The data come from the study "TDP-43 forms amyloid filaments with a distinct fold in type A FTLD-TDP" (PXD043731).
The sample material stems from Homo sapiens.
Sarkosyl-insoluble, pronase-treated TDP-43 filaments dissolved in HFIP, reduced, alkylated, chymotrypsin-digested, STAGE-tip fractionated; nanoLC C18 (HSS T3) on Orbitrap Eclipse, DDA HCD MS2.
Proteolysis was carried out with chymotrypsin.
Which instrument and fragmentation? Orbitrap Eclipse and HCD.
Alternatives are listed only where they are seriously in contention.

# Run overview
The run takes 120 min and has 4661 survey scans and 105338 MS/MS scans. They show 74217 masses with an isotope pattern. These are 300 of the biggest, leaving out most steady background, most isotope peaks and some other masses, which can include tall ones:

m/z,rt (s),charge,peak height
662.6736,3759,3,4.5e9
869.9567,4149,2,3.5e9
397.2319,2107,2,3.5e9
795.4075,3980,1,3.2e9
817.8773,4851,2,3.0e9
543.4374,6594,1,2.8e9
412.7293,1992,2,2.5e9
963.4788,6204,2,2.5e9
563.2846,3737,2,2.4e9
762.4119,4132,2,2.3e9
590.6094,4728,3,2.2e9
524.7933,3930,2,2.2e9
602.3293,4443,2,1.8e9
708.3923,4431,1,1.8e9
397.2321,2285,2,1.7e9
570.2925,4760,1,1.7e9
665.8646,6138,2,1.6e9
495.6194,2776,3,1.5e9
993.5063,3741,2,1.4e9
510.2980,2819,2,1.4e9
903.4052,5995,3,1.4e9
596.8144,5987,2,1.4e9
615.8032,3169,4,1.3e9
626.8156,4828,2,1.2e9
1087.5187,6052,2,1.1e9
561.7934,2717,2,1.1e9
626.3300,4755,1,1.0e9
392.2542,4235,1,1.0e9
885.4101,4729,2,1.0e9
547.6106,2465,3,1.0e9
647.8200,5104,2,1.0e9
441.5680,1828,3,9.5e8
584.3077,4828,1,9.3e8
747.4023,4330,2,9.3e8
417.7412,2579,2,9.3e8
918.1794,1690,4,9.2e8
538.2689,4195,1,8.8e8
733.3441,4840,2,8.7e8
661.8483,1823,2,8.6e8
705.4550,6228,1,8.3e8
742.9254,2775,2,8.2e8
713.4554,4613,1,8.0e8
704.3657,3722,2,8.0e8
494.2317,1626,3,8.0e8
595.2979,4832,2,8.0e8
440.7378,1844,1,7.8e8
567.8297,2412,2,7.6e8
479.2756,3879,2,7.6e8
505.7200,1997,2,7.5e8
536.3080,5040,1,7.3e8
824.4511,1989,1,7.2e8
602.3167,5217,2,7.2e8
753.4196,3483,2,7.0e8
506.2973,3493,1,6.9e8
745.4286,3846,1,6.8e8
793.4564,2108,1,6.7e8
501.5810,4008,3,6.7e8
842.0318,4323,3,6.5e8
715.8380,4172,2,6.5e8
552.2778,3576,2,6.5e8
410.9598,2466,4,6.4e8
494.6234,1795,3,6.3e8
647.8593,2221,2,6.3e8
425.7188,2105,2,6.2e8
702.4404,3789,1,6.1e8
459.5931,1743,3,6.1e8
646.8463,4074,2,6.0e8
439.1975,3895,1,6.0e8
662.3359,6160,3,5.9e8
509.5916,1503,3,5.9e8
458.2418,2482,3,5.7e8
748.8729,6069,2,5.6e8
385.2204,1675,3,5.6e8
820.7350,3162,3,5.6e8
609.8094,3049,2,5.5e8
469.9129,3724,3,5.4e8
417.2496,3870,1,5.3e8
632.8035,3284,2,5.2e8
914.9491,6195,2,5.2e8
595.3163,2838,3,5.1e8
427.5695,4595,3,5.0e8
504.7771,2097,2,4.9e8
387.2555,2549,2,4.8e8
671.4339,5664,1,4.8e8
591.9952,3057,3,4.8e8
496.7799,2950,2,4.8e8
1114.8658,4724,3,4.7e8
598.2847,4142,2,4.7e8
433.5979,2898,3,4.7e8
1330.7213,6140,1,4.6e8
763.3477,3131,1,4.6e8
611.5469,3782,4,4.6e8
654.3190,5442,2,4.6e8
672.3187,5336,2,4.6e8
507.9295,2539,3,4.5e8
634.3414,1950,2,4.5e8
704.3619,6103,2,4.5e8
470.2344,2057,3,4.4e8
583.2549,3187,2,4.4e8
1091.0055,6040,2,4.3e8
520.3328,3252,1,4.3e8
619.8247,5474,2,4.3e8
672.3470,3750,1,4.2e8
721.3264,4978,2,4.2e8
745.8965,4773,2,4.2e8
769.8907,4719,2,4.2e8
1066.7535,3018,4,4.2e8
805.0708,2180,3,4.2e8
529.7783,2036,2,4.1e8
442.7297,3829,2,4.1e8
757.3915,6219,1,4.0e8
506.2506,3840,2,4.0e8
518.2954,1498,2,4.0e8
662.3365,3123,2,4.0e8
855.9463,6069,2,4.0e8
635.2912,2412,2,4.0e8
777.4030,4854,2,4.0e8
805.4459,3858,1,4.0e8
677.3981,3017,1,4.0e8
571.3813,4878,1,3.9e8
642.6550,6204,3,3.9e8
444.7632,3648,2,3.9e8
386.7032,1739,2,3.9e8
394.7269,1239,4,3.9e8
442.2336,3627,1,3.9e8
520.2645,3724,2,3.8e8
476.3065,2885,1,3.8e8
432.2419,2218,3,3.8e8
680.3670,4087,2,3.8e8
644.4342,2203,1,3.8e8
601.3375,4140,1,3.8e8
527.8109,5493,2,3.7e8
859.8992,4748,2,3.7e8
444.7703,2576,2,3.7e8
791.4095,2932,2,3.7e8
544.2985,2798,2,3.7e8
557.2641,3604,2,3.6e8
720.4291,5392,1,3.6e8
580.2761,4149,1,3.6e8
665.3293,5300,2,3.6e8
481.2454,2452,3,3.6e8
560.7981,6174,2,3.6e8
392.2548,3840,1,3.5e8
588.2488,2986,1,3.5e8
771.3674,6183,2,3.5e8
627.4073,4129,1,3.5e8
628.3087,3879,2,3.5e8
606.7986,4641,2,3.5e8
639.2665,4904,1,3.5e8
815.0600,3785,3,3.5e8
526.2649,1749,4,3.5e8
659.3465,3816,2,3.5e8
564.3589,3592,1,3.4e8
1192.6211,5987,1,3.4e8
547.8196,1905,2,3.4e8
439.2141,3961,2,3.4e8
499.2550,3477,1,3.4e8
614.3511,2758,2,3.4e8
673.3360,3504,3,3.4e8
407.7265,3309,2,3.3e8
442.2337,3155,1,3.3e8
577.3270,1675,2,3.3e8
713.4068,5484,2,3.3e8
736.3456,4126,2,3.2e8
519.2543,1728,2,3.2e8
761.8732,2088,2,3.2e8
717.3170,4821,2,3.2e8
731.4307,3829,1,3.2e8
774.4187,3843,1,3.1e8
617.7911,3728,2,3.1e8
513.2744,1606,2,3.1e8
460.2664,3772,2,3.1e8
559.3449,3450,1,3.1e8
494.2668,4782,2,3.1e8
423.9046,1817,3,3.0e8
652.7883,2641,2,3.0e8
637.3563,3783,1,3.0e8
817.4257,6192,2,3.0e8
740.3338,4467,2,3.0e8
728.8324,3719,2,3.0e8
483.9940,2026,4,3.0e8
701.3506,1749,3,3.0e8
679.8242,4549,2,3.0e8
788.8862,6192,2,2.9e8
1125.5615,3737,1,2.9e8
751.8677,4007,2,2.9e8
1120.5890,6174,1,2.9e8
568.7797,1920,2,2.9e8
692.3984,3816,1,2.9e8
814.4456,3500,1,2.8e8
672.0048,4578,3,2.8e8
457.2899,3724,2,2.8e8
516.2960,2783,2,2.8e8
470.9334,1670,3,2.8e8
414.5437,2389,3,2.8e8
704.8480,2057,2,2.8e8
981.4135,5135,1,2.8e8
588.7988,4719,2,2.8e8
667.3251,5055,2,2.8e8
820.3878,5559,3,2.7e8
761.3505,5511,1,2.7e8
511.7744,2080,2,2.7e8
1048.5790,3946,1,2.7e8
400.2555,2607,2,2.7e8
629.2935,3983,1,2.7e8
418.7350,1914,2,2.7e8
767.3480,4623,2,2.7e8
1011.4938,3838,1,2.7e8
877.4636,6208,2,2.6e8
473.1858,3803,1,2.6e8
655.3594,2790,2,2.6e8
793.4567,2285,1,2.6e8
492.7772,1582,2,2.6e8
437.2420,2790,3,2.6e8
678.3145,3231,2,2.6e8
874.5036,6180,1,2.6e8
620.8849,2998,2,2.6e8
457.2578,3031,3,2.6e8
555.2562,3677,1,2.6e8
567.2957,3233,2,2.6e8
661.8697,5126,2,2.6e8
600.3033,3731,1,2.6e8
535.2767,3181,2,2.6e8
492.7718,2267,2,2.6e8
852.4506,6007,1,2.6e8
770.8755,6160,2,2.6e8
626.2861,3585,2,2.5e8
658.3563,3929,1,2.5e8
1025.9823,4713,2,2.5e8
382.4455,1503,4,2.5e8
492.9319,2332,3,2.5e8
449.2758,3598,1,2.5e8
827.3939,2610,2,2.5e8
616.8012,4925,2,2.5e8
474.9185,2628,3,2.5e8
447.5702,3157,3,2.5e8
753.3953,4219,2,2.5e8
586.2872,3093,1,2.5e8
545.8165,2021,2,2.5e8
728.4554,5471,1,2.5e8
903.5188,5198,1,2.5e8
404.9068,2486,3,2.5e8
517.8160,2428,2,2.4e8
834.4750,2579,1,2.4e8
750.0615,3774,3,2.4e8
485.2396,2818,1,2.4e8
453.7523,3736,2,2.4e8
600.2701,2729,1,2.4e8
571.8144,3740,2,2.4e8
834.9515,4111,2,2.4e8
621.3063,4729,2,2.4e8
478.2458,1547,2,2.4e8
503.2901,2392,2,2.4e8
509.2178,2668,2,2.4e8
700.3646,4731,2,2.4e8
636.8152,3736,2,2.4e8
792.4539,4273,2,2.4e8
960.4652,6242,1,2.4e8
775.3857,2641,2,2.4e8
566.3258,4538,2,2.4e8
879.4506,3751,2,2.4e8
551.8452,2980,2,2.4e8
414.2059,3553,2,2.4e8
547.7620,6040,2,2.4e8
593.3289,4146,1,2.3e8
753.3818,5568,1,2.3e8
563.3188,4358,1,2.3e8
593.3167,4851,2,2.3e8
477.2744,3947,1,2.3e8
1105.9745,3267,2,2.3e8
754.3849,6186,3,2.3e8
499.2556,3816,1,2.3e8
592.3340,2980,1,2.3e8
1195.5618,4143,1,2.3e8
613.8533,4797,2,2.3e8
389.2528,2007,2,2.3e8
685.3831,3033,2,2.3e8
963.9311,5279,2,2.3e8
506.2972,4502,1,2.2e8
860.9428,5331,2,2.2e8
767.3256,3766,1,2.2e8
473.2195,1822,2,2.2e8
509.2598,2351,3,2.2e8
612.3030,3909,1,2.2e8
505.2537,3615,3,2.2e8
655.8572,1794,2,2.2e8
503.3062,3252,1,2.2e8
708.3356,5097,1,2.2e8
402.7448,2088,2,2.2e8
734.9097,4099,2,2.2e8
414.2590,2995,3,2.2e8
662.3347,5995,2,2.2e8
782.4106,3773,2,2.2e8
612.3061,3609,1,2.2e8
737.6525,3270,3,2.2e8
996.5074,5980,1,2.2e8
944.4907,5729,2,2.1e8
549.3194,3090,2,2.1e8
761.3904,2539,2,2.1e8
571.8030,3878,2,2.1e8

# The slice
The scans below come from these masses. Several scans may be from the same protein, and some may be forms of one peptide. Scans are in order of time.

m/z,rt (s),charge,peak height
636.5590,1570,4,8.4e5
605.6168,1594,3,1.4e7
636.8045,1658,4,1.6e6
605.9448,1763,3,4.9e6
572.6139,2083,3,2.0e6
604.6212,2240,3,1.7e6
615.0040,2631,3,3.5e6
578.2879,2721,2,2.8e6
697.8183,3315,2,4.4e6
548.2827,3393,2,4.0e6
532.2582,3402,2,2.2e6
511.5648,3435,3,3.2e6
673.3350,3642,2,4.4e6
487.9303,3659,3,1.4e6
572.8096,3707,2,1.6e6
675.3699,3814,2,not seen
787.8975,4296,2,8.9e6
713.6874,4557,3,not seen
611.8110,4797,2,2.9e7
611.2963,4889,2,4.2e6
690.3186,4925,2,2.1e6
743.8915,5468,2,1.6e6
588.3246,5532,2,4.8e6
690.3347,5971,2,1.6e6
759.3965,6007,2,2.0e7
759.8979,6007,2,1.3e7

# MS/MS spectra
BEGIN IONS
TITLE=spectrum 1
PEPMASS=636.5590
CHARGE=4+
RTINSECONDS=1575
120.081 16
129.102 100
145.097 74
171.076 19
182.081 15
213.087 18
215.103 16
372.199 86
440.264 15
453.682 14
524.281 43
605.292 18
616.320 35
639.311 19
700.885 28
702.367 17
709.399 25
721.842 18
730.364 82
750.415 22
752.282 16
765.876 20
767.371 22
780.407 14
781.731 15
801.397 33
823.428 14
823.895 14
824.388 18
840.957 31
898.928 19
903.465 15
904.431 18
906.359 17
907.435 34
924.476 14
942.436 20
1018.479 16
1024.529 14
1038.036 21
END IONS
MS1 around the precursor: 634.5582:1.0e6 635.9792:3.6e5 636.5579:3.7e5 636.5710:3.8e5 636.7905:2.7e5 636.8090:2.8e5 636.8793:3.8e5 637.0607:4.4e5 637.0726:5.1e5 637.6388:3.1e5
Fragment ions: [(182.081, "y1 +Y"), (524.281, "y4 +VRS"), (639.311, "y5 +D"), (767.371, "y6 +Q"), (904.431, "y7 +H"), (1018.479, "y8 +N"), (765.876, "y13++"), (801.397, "y14++ +A"), (907.435, "y16++ +PD"), (605.292, "y16+++"), (372.199, "b3 +RSQ"), (616.320, "b5 +PF"), (730.364, "b6 +N"), (942.436, "b8 +PD"), (721.842, "y12-NH3++"), (898.928, "y16-NH3++"), (702.367, "a6"), (213.087, "int(PD)"), (215.103, "int(DV)"), (120.081, "immonium F")]
Best hit: RSQPFNPDAAQANKNHQDVRSY
ID confidence: 99%
Other candidates: nothing close

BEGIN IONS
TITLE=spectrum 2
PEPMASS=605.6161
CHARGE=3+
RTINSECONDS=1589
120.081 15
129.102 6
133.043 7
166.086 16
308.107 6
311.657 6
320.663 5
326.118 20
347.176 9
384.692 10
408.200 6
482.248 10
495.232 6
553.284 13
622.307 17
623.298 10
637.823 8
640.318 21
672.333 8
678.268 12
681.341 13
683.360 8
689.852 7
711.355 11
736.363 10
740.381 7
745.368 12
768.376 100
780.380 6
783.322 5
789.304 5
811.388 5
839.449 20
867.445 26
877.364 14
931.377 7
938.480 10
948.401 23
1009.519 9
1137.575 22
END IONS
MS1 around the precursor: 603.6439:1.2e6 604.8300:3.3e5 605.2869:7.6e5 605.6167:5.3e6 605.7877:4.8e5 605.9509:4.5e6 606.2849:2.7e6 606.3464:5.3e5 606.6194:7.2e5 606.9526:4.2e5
Fragment ions: [(166.086, "y1 +F"), (326.118, "y2 +C[Carbamidomethyl]"), (678.268, "y5 +HSQ"), (877.364, "y7 +AQ"), (948.401, "y8 +A"), (482.248, "b5"), (553.284, "b6 +A"), (640.318, "b7 +S"), (320.663, "b7++"), (711.355, "b8 +A"), (768.376, "b9 +G"), (384.692, "b9++"), (867.445, "b10 +V"), (938.480, "b11 +A"), (1009.519, "b12 +A"), (1137.575, "b13 +Q"), (637.823, "b14++ +H"), (681.341, "b15++ +S"), (745.368, "b16++ +Q"), (308.107, "y2-H2O"), (789.304, "y6-NH3"), (931.377, "y8-NH3"), (408.200, "b4-NH3"), (622.307, "b7-H2O"), (311.657, "b7-H2O++"), (347.176, "b8-H2O++"), (672.333, "b15-H2O++"), (736.363, "b16-H2O++"), (683.360, "a8"), (740.381, "a9"), (839.449, "a10"), (120.081, "immonium F"), (133.043, "immonium C(cam)")]
Best hit: RGPNGASAGVAAQHSQC[Carbamidomethyl]F
ID confidence: 99%
Other candidates: nothing close

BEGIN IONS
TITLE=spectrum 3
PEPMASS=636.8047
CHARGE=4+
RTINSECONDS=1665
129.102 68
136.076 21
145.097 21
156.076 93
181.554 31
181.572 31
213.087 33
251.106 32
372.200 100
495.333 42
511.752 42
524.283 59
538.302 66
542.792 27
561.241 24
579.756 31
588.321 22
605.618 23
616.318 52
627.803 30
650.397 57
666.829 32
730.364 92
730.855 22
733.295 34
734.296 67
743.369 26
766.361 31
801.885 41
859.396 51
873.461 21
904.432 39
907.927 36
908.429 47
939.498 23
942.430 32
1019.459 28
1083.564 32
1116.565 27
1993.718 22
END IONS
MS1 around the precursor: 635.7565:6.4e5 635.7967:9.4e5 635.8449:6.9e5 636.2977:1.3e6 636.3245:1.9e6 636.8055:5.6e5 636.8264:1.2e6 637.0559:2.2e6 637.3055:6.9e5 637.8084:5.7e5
Compared with scan 1, the neutral mass is about 0.98 Da heavier. The peaks in common include that scan's b3, b5, b6, b8, y4 and y7. Shifted by that mass, divided by the ion's charge: scan 1's y8 to 1019.459, y13++ to 766.361, y14++ to 801.885, y16++ to 907.927, y16+++ to 605.618.
Fragment ions: [(524.283, "y4"), (904.432, "y7 +HQD"), (1019.459, "y8 +N[Deamidated]"), (666.829, "y11++ +ANK"), (730.855, "y12++ +Q"), (766.361, "y13++ +A"), (801.885, "y14++ +A"), (859.396, "y15++ +D"), (907.927, "y16++ +P"), (605.618, "y16+++"), (372.200, "b3 +RSQ"), (616.318, "b5 +PF"), (730.364, "b6 +N"), (942.430, "b8 +PD"), (251.106, "y2-H2O"), (213.087, "int(PD)"), (136.076, "immonium Y"), (908.429, "y16++ iso1")]
Best hit: RSQPFNPDAAQANKN[Deamidated]HQDVRSY
ID confidence: 95%
Other candidates: nothing close

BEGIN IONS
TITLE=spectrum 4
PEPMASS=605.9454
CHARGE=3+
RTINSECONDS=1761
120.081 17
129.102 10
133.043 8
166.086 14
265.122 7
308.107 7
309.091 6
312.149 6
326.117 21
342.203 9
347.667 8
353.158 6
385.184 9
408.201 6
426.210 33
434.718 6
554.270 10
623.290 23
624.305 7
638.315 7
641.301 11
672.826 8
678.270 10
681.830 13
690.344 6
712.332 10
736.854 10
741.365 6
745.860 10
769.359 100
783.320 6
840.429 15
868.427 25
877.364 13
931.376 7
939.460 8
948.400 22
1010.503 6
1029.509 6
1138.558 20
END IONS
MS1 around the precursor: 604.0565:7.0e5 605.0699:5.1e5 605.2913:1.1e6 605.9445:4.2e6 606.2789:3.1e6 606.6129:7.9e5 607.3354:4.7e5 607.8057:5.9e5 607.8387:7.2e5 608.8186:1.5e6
Relative to scan 2, the neutral mass is about 0.99 Da heavier. Recurring here: that scan's y1, y2, y5, y7 and y8. Moved by the same mass, divided by the ion's charge: that scan's b6 to 554.270, b7 to 641.301, b8 to 712.332, b9 to 769.359, b9++ to 385.184.
Fragment ions: [(166.086, "y1 +F"), (326.117, "y2 +C[Carbamidomethyl]"), (678.270, "y5 +HSQ"), (877.364, "y7 +AQ"), (948.400, "y8 +A"), (426.210, "b4"), (554.270, "b6 +GA"), (641.301, "b7 +S"), (712.332, "b8 +A"), (769.359, "b9 +G"), (385.184, "b9++"), (868.427, "b10 +V"), (434.718, "b10++"), (939.460, "b11 +A"), (1010.503, "b12 +A"), (1138.558, "b13 +Q"), (638.315, "b14++ +H"), (681.830, "b15++ +S"), (745.860, "b16++ +Q"), (308.107, "y2-H2O"), (931.376, "y8-NH3"), (408.201, "b4-H2O"), (623.290, "b7-H2O"), (312.149, "b7-H2O++"), (347.667, "b8-H2O++"), (672.826, "b15-H2O++"), (736.854, "b16-H2O++"), (741.365, "a9"), (840.429, "a10"), (353.158, "int(QHS)"), (120.081, "immonium F"), (133.043, "immonium C(cam)")]
Best hit: RGPN[Deamidated]GASAGVAAQHSQC[Carbamidomethyl]F
ID confidence: 95%
Other candidates: nothing close

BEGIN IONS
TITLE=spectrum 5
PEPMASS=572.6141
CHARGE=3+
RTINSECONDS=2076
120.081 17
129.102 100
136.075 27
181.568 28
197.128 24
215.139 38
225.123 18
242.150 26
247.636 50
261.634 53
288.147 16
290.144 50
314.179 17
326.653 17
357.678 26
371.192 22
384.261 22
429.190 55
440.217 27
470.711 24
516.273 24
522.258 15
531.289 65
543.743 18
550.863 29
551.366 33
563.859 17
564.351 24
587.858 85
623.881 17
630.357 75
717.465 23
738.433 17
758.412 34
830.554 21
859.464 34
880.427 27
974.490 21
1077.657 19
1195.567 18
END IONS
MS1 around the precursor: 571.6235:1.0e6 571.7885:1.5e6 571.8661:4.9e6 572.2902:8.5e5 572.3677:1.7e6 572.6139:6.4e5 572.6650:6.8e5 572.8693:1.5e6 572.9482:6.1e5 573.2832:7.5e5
Fragment ions: [(531.289, "y5"), (630.357, "y6 +V"), (758.412, "y7 +Q"), (859.464, "y8 +T"), (974.490, "y9 +D"), (288.147, "b2 +RM"), (522.258, "b4 +PH"), (261.634, "b4++"), (290.144, "b5++ +G"), (429.190, "b7++ +YD"), (543.743, "b9++ +TQ"), (470.711, "b8-H2O++"), (136.075, "immonium Y")]
Best hit: RMPHGYDTQVGERGL
ID confidence: 99%
Other candidates: nothing close

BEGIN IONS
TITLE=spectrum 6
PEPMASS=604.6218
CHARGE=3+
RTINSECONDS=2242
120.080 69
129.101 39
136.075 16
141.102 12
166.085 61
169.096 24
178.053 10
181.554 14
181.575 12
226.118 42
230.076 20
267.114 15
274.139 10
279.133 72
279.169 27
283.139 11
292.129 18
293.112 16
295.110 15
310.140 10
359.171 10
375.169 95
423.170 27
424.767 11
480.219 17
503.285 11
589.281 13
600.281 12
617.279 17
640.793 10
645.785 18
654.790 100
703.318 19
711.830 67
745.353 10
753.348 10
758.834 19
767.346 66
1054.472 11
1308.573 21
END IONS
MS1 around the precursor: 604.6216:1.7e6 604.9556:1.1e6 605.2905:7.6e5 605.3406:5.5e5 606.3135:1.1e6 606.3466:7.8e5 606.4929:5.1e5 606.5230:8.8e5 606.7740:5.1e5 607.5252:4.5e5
Fragment ions: [(166.085, "y1 +F"), (279.169, "y2 +L"), (230.076, "b2 +ND"), (480.219, "b4 +IH"), (617.279, "b5 +H"), (1308.573, "b12"), (654.790, "b12++"), (703.318, "b13++ +P"), (767.346, "b14++ +Q"), (589.281, "y11-H2O++"), (645.785, "b12-H2O++"), (758.834, "b14-NH3++"), (226.118, "int(PQ)"), (283.139, "int(GPQ)"), (120.080, "immonium F")]
Best hit: NDIHHKTSC[Carbamidomethyl]TGGPQLF
ID confidence: 90%
Other candidates: nothing close

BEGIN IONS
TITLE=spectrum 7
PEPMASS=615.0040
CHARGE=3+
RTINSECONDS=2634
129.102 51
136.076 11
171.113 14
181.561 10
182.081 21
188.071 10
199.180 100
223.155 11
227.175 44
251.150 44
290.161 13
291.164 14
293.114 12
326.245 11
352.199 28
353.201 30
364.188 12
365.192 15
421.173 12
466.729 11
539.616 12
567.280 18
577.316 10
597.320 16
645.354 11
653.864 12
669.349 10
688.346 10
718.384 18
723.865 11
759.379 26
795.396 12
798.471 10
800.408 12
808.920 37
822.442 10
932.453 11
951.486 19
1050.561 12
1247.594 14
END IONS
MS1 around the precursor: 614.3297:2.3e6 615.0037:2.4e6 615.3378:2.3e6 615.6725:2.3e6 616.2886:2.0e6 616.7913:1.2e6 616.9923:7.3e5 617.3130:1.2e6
Fragment ions: [(182.081, "y1 +Y"), (567.280, "y4 +KQE"), (795.396, "y6 +EV"), (932.453, "y7 +H"), (466.729, "y7++"), (1247.594, "y10 +SDL"), (688.346, "y11++ +K"), (723.865, "y12++ +A"), (759.379, "y13++ +A"), (808.920, "y14++ +V"), (539.616, "y14+++"), (227.175, "b2 +LI"), (326.245, "b3 +V"), (798.471, "b8"), (293.114, "y2-H2O"), (421.173, "y3-H2O"), (800.408, "y14-NH3++"), (199.180, "a2"), (171.113, "int(VA)"), (223.155, "int(LH-CO)"), (251.150, "int(LH)"), (136.076, "immonium Y")]
Best hit: LIVAAKSDLHEVKQEY
ID confidence: 99%
Other candidates: nothing close

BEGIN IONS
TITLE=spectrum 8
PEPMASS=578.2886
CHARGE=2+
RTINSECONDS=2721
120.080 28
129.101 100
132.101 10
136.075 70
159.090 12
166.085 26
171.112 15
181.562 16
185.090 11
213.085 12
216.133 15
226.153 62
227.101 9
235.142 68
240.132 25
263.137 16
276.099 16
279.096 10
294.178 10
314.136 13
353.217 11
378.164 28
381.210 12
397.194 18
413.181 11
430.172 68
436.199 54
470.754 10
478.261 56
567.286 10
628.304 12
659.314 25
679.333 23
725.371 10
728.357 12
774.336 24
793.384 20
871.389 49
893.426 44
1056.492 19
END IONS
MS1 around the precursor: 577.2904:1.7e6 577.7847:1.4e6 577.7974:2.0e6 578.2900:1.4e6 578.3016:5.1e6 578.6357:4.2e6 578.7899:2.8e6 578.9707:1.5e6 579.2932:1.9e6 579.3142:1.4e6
Fragment ions: [(166.085, "y1 +F"), (381.210, "y3 +KS"), (478.261, "y4 +P"), (679.333, "y6 +SN"), (893.426, "y8 +DV"), (1056.492, "y9 +Y"), (263.137, "b2 +VY"), (378.164, "b3 +D"), (235.142, "a2"), (120.080, "immonium F"), (136.075, "immonium Y")]
Best hit: VYDVSNPKSF
ID confidence: 99%
Other candidates: nothing close

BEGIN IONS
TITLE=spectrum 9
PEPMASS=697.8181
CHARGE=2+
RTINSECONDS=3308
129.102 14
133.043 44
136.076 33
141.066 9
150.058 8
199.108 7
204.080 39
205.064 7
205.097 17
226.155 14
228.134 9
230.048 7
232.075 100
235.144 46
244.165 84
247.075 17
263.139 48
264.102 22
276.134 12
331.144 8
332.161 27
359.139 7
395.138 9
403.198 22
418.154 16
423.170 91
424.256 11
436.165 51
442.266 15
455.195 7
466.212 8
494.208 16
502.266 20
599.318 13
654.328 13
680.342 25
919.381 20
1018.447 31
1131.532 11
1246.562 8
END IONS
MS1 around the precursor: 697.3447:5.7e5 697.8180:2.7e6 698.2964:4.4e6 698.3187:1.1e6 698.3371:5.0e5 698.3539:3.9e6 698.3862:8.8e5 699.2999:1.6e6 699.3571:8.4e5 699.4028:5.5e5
Fragment ions: [(150.058, "y1 +M"), (264.102, "y2 +N"), (919.381, "b8"), (1018.447, "b9 +V"), (1131.532, "b10 +I"), (247.075, "y2-NH3"), (199.108, "b2-NH3"), (133.043, "immonium C(cam)")]
Best hit: SKEGVEC[Carbamidomethyl]EVINM
ID confidence: 90%
Other candidates: nothing close

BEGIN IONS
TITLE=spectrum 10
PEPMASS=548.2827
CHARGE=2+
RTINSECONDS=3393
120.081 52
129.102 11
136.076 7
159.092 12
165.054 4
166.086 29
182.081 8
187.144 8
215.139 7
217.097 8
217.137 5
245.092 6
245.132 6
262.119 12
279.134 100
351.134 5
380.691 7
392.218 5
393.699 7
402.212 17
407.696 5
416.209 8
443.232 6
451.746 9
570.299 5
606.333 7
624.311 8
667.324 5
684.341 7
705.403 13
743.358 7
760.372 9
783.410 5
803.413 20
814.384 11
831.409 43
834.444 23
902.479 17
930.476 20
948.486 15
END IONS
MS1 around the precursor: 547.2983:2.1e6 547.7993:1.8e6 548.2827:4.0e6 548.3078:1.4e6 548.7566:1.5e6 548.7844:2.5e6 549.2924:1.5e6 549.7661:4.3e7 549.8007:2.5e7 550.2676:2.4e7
Fragment ions: [(166.086, "y1 +F"), (606.333, "y5"), (705.403, "y6 +V"), (834.444, "y7 +E"), (948.486, "y8 +N"), (262.119, "b2 +FN"), (760.372, "b6"), (380.691, "b6++"), (831.409, "b7 +A"), (416.209, "b7++"), (930.476, "b8 +V"), (245.092, "b2-NH3"), (814.384, "b7-NH3"), (407.696, "b7-NH3++"), (803.413, "a7"), (902.479, "a8"), (120.081, "immonium F")]
Best hit: FNEVRNAVF
ID confidence: 99%
Other candidates: nothing close

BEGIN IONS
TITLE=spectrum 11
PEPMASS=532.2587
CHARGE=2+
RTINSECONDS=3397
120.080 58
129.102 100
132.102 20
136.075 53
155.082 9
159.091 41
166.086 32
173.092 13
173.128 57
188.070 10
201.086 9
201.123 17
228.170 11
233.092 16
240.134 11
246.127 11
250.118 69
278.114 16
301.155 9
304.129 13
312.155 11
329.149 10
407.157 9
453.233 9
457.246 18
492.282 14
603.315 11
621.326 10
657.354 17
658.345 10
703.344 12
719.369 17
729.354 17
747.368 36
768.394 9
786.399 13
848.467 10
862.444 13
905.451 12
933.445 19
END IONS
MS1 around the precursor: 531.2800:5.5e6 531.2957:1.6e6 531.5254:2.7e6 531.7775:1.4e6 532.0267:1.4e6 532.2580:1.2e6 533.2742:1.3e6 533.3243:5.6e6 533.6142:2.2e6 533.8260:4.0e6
Fragment ions: [(166.086, "y1 +F"), (329.149, "y2 +Y"), (457.246, "y3 +K"), (657.354, "y5 +TV"), (786.399, "y6 +E"), (278.114, "b2 +NY"), (407.157, "b3 +E"), (768.394, "y6-H2O"), (250.118, "a2"), (492.282, "int(TVKY)"), (120.080, "immonium F"), (136.075, "immonium Y")]
Best hit: NYETVKYF
ID confidence: 99%
Other candidates: nothing close

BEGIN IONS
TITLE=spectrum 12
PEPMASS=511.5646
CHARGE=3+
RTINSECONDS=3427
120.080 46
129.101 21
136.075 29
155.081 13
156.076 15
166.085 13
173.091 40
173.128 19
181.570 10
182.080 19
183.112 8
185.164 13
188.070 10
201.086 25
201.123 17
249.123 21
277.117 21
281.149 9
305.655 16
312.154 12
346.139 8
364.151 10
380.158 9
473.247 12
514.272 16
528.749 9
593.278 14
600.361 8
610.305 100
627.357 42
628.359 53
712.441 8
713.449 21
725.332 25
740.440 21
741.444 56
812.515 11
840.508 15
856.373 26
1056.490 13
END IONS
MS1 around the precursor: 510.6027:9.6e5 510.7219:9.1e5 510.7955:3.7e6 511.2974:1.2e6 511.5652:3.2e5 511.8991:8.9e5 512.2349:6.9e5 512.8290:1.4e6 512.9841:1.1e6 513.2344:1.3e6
Fragment ions: [(156.076, "y1 +H"), (610.305, "y5"), (305.655, "y5++"), (725.332, "y6 +D"), (856.373, "y7 +M"), (1056.490, "y9 +SL"), (528.749, "y9++"), (593.278, "y10++ +E"), (201.086, "b2 +AE"), (173.091, "a2"), (346.139, "int(FES-H2O)"), (364.151, "int(FES)"), (120.080, "immonium F")]
Best hit: AEFESLMDPSRNH
ID confidence: 99%
Other candidates: nothing close

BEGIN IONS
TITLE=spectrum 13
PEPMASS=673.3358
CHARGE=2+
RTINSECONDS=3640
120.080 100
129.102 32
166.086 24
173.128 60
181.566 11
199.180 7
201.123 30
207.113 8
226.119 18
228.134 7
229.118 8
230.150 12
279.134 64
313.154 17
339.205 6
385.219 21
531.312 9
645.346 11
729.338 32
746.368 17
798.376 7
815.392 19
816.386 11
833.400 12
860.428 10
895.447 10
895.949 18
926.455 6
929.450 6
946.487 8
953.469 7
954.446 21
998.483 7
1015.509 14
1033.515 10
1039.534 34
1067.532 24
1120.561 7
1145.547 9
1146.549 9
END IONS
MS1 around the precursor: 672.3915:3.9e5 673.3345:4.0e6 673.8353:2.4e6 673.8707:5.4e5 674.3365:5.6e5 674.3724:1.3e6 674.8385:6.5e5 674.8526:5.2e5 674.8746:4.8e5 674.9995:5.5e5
Fragment ions: [(166.086, "y1 +F"), (313.154, "y2 +F"), (1145.547, "y10"), (201.123, "b2 +TV"), (531.312, "b5 +TKT"), (946.487, "b9"), (1033.515, "b10 +S"), (929.450, "b9-NH3"), (1015.509, "b10-H2O"), (173.128, "a2"), (120.080, "immonium F"), (1146.549, "y10 iso1")]
Best hit: TVTKTVSNDSFF
ID confidence: 90%
Other candidates: nothing close

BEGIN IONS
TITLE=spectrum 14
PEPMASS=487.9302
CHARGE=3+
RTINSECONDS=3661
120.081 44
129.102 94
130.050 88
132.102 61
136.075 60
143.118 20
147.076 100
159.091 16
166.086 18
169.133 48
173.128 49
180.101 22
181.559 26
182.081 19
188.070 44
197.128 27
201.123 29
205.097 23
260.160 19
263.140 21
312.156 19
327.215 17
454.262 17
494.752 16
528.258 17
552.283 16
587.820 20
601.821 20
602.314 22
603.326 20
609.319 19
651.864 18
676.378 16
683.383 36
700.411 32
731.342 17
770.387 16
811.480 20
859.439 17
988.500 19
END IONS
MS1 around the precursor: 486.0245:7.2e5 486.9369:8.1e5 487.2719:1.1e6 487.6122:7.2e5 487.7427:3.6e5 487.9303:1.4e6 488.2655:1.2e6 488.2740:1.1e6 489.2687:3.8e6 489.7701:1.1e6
Fragment ions: [(147.076, "y1 +Q"), (260.160, "y2 +I"), (731.342, "b6"), (859.439, "b7 +K"), (552.283, "b9++ +FP"), (601.821, "b10++ +V"), (130.050, "y1-NH3"), (312.156, "b3-NH3"), (988.500, "b8-H2O"), (494.752, "b8-H2O++"), (120.081, "immonium F")]
Best hit: KAEC[Carbamidomethyl]LEKFPVIQ
ID confidence: 90%
Other candidates: nothing close

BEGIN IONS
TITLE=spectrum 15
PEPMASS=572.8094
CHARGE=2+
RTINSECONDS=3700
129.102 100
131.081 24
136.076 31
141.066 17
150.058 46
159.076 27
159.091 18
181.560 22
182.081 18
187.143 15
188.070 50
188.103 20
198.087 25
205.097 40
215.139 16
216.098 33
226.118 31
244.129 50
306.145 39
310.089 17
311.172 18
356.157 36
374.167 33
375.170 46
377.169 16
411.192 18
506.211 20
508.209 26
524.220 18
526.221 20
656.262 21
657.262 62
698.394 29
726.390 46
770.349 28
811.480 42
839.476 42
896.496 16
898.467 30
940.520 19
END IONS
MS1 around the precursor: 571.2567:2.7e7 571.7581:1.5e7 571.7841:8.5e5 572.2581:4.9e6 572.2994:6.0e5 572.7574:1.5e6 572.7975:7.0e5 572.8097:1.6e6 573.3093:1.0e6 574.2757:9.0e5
Fragment ions: [(205.097, "y1 +W"), (306.145, "y2 +T"), (726.390, "b7"), (839.476, "b8 +I"), (940.520, "b9 +T"), (698.394, "a7"), (811.480, "a8"), (159.091, "immonium W")]
Best hit: TTGRPNVITW
ID confidence: 85%
Other candidates: nothing close

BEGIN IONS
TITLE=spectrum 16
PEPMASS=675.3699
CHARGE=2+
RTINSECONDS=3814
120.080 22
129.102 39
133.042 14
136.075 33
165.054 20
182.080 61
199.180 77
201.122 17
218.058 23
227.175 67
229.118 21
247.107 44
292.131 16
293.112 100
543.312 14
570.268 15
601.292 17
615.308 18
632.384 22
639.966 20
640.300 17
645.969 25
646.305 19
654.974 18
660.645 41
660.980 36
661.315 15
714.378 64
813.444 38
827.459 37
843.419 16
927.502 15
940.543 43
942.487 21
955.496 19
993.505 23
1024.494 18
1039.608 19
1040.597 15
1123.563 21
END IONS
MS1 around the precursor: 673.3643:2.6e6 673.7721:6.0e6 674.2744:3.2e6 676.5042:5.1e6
Fragment ions: [(182.080, "y1 +Y"), (1024.494, "y9"), (1123.563, "y10 +V"), (227.175, "b2 +IL"), (827.459, "b8"), (940.543, "b9 +L"), (1039.608, "b10 +V"), (293.112, "y2-H2O"), (199.180, "a2"), (201.122, "int(DL-CO)"), (229.118, "int(DL)"), (136.075, "immonium Y")]
Best hit: ILVGNKSDLVEY
ID confidence: 99%
Other candidates: nothing close

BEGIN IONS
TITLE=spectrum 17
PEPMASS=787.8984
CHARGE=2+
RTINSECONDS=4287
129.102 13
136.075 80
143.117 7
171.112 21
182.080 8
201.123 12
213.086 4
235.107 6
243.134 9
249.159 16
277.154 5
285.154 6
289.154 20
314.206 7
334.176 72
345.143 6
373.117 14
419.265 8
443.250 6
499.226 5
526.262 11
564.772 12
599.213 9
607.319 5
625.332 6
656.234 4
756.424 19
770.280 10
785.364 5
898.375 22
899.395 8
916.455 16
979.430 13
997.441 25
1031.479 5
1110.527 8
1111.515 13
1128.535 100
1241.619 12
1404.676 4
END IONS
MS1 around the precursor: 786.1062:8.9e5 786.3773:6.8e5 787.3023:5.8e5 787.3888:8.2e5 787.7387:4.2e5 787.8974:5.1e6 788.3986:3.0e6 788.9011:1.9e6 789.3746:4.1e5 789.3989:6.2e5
Fragment ions: [(756.424, "y7"), (916.455, "y8 +C[Carbamidomethyl]"), (1031.479, "y9 +D"), (1128.535, "y10 +P"), (564.772, "y10++"), (1241.619, "y11 +L"), (1404.676, "y12 +Y"), (171.112, "b2 +VA"), (334.176, "b3 +Y"), (1110.527, "y10-H2O"), (1111.515, "y10-NH3"), (143.117, "a2"), (213.086, "int(PD)"), (235.107, "int(AY)"), (249.159, "int(YL-CO)"), (277.154, "int(YL)"), (373.117, "int(PDC[Carbamidomethyl])"), (526.262, "int(PEGNK)"), (599.213, "int(PDC[Carbamidomethyl]PE)"), (625.332, "int(PEGNKV)"), (656.234, "int(PDC[Carbamidomethyl]PEG)"), (136.075, "immonium Y")]
Best hit: VAYLPDC[Carbamidomethyl]PEGNKVL
ID confidence: 90%
Other candidates: nothing close

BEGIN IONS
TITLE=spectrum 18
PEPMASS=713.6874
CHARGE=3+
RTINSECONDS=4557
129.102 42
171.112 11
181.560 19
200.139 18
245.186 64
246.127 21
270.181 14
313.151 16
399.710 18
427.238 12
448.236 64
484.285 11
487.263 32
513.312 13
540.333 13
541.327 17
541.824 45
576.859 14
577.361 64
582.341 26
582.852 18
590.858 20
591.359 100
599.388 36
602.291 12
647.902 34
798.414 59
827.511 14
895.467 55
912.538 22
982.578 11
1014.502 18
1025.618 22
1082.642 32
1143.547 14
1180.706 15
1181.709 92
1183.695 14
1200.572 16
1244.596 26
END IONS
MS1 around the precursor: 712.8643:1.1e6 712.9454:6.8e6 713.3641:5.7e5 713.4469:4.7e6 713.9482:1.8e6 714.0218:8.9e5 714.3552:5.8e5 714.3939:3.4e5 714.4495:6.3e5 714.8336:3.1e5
Fragment ions: [(487.263, "y4"), (602.291, "y5 +D"), (798.414, "y7 +PV"), (399.710, "y7++"), (895.467, "y8 +P"), (448.236, "y8++"), (1014.502, "b8"), (1143.547, "b9 +E"), (1244.596, "b10 +T"), (313.151, "int(QPS)")]
Best hit: NTLDRWIDETPPVDQPSR
ID confidence: 90%
Other candidates: nothing close

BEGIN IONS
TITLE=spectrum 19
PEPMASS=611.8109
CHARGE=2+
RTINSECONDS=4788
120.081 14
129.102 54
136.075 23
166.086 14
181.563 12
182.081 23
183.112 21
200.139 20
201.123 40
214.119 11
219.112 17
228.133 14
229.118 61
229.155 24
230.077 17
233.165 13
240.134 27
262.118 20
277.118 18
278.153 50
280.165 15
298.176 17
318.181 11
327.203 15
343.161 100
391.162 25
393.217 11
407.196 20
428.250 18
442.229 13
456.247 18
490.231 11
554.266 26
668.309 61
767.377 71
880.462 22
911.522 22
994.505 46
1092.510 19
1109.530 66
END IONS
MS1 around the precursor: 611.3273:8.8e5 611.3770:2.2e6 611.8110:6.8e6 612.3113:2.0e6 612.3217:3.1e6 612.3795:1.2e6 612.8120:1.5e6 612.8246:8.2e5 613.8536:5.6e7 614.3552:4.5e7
Fragment ions: [(278.153, "y2 +KM"), (407.196, "y3 +E"), (554.266, "y4 +F"), (668.309, "y5 +N"), (767.377, "y6 +V"), (880.462, "y7 +L"), (994.505, "y8 +N"), (1109.530, "y9 +D"), (229.118, "b2 +ID"), (343.161, "b3 +N"), (456.247, "b4 +L"), (1092.510, "y9-NH3"), (201.123, "a2"), (428.250, "a4"), (200.139, "int(NL-CO)"), (214.119, "int(VN)"), (228.133, "int(NL)"), (230.077, "int(DN)"), (262.118, "int(NF)"), (277.118, "int(FE)"), (327.203, "int(NLV)"), (391.162, "int(NFE)"), (442.229, "int(DNLV)"), (490.231, "int(VNFE)"), (120.081, "immonium F")]
Best hit: IDNLVNFEKM
ID confidence: 99%
Other candidates: nothing close

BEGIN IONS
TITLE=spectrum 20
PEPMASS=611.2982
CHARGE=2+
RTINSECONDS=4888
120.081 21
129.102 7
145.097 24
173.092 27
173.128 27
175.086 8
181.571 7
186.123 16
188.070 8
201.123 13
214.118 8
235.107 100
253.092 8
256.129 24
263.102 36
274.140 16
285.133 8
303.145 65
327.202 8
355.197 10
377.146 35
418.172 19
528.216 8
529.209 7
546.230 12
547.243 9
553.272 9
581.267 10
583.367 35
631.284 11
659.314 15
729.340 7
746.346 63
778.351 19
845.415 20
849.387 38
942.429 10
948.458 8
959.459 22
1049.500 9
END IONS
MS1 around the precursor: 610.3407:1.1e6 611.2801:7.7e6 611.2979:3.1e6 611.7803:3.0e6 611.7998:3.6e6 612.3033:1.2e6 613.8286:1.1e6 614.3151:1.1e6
Fragment ions: [(303.145, "y2 +HF"), (631.284, "y5 +DNV"), (778.351, "y6 +F"), (849.387, "y7 +A"), (948.458, "y8 +V"), (1049.500, "y9 +T"), (173.092, "b2 +TA"), (274.140, "b3 +T"), (285.133, "y2-H2O"), (256.129, "b3-H2O"), (355.197, "b4-H2O"), (145.097, "a2"), (377.146, "int(FDN)"), (120.081, "immonium F")]
Best hit: TATVAFDNVHF
ID confidence: 99%
Other candidates: nothing close

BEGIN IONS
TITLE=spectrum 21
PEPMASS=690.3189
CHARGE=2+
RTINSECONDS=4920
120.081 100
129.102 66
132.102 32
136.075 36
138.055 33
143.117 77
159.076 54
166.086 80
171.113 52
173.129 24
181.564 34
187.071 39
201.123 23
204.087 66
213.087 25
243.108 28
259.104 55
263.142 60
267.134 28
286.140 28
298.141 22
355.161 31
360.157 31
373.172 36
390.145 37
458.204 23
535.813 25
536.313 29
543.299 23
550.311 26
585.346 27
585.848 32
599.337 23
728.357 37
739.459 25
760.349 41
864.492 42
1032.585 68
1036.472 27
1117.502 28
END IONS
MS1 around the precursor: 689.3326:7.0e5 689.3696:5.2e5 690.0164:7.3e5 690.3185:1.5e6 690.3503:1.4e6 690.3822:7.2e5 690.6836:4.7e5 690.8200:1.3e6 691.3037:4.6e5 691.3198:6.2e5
Fragment ions: [(132.102, "y1 +L"), (263.142, "y2 +M"), (171.113, "b2 +AV"), (286.140, "b3 +D"), (373.172, "b4 +S"), (728.357, "b7 +LNQ"), (1117.502, "b11"), (360.157, "y3-NH3"), (355.161, "b4-H2O"), (143.117, "a2"), (259.104, "int(SGN)"), (390.145, "int(MSGN)")]
Best hit: AVDSLNQMSGNML
ID confidence: 99%
Other candidates: nothing close

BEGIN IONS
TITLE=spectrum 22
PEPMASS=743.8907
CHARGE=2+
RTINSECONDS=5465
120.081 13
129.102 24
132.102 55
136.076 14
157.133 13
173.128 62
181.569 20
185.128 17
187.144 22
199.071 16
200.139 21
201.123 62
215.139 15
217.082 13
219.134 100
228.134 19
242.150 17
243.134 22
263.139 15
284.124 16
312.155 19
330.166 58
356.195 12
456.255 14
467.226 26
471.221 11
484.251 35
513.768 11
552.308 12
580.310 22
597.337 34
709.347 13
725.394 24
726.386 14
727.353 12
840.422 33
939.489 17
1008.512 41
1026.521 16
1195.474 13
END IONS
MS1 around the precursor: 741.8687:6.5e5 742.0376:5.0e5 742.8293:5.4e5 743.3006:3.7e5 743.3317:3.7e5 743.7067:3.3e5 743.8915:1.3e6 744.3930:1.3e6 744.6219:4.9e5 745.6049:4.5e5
Fragment ions: [(132.102, "y1 +L"), (219.134, "y2 +S"), (185.128, "b2 +LA"), (242.150, "b3 +G"), (484.251, "b5 +QN"), (597.337, "b6 +I"), (725.394, "b7 +Q"), (840.422, "b8 +D"), (939.489, "b9 +V"), (1026.521, "b10 +S"), (201.123, "y2-H2O"), (330.166, "y3-H2O"), (467.226, "b5-NH3"), (580.310, "b6-NH3"), (1008.512, "b10-H2O"), (157.133, "a2"), (456.255, "a5"), (199.071, "int(ES-H2O)"), (200.139, "int(NI-CO)"), (215.139, "int(LE-CO)"), (217.082, "int(ES)"), (228.134, "int(NI)"), (243.134, "int(LE)"), (356.195, "int(QNI)"), (471.221, "int(NIQD)")]
Best hit: LAGQNIQDVSLESL
ID confidence: 99%
Other candidates: nothing close

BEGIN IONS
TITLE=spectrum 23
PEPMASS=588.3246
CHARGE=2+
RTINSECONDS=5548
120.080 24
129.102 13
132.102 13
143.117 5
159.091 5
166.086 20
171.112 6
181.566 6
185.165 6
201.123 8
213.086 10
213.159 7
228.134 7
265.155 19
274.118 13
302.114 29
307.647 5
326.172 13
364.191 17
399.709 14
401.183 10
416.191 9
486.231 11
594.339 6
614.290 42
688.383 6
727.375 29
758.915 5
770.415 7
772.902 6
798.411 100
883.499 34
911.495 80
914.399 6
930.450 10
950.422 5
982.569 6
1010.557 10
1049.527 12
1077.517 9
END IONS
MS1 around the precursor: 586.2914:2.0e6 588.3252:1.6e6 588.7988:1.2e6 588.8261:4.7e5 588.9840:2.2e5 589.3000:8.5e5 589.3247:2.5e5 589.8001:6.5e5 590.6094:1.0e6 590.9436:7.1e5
Fragment ions: [(166.086, "y1 +F"), (265.155, "y2 +V"), (486.231, "b4"), (614.290, "b5 +Q"), (307.647, "b5++"), (727.375, "b6 +I"), (364.191, "b6++"), (798.411, "b7 +A"), (399.709, "b7++"), (911.495, "b8 +I"), (1010.557, "b9 +V"), (770.415, "a7"), (883.499, "a8"), (982.569, "a9"), (185.165, "int(IV-CO)"), (213.159, "int(IV)"), (120.080, "immonium F")]
Best hit: RVDDQIAIVF
ID confidence: 99%
Other candidates: nothing close

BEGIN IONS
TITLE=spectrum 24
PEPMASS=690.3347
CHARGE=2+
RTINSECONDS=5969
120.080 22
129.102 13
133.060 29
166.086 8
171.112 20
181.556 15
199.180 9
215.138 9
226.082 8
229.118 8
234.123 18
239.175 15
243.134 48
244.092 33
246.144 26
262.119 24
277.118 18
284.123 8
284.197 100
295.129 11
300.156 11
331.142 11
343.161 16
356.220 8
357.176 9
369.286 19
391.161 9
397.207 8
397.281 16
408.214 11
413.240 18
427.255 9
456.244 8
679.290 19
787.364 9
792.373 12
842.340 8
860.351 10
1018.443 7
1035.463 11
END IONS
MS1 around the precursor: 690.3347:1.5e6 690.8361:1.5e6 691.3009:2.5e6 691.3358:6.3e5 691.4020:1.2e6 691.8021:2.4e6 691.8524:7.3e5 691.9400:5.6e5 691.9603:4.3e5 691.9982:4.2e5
Fragment ions: [(133.060, "y1 +N"), (246.144, "y2 +I"), (262.119, "b2 +NF"), (679.290, "b6"), (792.373, "b7 +I"), (1035.463, "b9 +DQ"), (229.118, "y2-NH3"), (456.244, "y4-NH3"), (331.142, "b3-H2O"), (1018.443, "b9-NH3"), (234.123, "a2"), (300.156, "int(AID)"), (343.161, "int(DQV)"), (357.176, "int(IDQ)"), (120.080, "immonium F")]
Best hit: NFSMQAIDQVIN
ID confidence: 99%
Other candidates: nothing close

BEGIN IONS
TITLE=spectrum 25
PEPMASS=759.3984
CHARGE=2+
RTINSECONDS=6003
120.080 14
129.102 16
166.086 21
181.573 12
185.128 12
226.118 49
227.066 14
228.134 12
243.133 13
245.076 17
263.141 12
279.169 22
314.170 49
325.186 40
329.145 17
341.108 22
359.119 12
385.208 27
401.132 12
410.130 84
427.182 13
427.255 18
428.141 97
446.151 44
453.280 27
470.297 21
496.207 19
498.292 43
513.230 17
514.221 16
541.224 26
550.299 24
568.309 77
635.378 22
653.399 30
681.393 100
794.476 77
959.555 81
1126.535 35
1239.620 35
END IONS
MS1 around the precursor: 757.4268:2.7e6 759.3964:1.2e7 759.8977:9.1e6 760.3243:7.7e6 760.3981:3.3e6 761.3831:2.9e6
Fragment ions: [(166.086, "y1 +F"), (279.169, "y2 +I"), (635.378, "y5 +KDI"), (959.555, "y8 +PQV"), (245.076, "b2 +ED"), (359.119, "b3 +N"), (446.151, "b4 +S"), (1126.535, "b10"), (1239.620, "b11 +I"), (227.066, "b2-H2O"), (341.108, "b3-H2O"), (428.141, "b4-H2O"), (541.224, "b5-H2O"), (325.186, "int(PQV)"), (453.280, "int(PQVK)"), (470.297, "int(KDII)"), (568.309, "int(PQVKD)"), (681.393, "int(PQVKDI)"), (120.080, "immonium F")]
Best hit: EDNSIPQVKDIIF
ID confidence: 99%
Other candidates: nothing close

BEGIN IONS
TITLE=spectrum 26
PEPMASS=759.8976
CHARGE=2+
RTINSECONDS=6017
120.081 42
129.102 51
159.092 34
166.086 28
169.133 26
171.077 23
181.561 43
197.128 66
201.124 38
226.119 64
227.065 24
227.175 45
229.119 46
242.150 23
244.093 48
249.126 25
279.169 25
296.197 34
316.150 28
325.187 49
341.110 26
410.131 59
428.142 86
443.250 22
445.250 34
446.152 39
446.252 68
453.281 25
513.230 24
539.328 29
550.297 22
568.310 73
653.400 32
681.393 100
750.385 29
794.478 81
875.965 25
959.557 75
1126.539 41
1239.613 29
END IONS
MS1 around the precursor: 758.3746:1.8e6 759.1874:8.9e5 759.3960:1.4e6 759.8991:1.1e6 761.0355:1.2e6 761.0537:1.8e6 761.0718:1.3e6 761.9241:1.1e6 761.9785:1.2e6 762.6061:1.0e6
Fragment ions: [(166.086, "y1 +F"), (279.169, "y2 +I"), (959.557, "y8"), (446.152, "b4"), (1126.539, "b10"), (1239.613, "b11 +I"), (227.065, "b2-H2O"), (341.110, "b3-H2O"), (428.142, "b4-H2O"), (750.385, "p-H2O++"), (325.187, "int(PQV)"), (453.281, "int(PQVK)"), (568.310, "int(PQVKD)"), (681.393, "int(PQVKDI)"), (120.081, "immonium F")]
Best hit: EDNSIPQVKDIIF isolated at M+1
ID confidence: 90%
Other candidates: nothing close

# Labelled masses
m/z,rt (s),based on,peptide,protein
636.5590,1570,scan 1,RSQPFNPDAAQANKNHQDVRSY,RAPGEF4
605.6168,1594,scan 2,RGPNGASAGVAAQHSQC[Carbamidomethyl]F,PDHB
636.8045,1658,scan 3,RSQPFNPDAAQANKN[Deamidated]HQDVRSY,RAPGEF4
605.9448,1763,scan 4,RGPN[Deamidated]GASAGVAAQHSQC[Carbamidomethyl]F,PDHB
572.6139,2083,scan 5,RMPHGYDTQVGERGL,ABCB7
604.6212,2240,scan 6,NDIHHKTSC[Carbamidomethyl]TGGPQLF,DTX3
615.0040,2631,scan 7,LIVAAKSDLHEVKQEY,RHOT1
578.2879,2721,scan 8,VYDVSNPKSF,RHOT1
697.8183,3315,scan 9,SKEGVEC[Carbamidomethyl]EVINM,PDHB
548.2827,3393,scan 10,FNEVRNAVF,ABCB7
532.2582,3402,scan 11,NYETVKYF,ABCB7
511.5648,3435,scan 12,AEFESLMDPSRNH,RAPGEF4
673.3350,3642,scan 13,TVTKTVSNDSFF,NAP1L1
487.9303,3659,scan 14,KAEC[Carbamidomethyl]LEKFPVIQ,PTPA
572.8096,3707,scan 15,TTGRPNVITW,DTX3
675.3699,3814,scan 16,ILVGNKSDLVEY,RHOT1
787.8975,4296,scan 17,VAYLPDC[Carbamidomethyl]PEGNKVL,DTX3
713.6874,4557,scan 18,NTLDRWIDETPPVDQPSR,PTPA
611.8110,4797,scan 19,IDNLVNFEKM,RAPGEF4
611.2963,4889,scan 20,TATVAFDNVHF,ABCB7
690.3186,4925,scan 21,AVDSLNQMSGNML,ABCB7
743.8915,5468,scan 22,LAGQNIQDVSLESL,ABCB7
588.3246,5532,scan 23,RVDDQIAIVF,PTPA
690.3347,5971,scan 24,NFSMQAIDQVIN,PDHB
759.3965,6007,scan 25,EDNSIPQVKDIIF,PDHB
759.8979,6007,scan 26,EDNSIPQVKDIIF isolated at M+1,PDHB

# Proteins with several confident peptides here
- Scans 1, 3, 12 and 19: 3 peptides of Rap guanine nucleotide exchange factor 4 (RAPGEF4, Q8WZA2). These scans cover residues 894-906, 942-951 and 965-986 of its 1011 residues.
- Scans 2, 4, 9, 24, 25 and 26: 4 peptides of Pyruvate dehydrogenase E1 component subunit beta, mitochondrial (PDHB, P11177). These scans cover residues 114-125, 145-162, 257-268 and 339-351 of its 359 residues.
- Scans 5, 10, 11, 20, 21 and 22: 6 peptides of Iron-sulfur clusters transporter ABCB7, mitochondrial (ABCB7, O75027). These scans cover residues 164-176, 206-214, 339-346, 469-479, 531-544 and 593-607 of its 752 residues.
- Scans 6, 15 and 17: 3 peptides of Probable E3 ubiquitin-protein ligase DTX3 (DTX3, Q8N9I9). These scans cover residues 266-279 and 299-324 of its 347 residues.
- Scans 7, 8 and 16: 3 peptides of Mitochondrial Rho GTPase 1 (RHOT1, Q8IXI2). These scans cover residues 114-125, 495-504 and 523-538 of its 618 residues.
- Scans 14, 18 and 23: 3 peptides of Serine/threonine-protein phosphatase 2A activator (PTPA, Q15257). These scans cover residues 117-134, 208-217 and 331-342 of its 358 residues.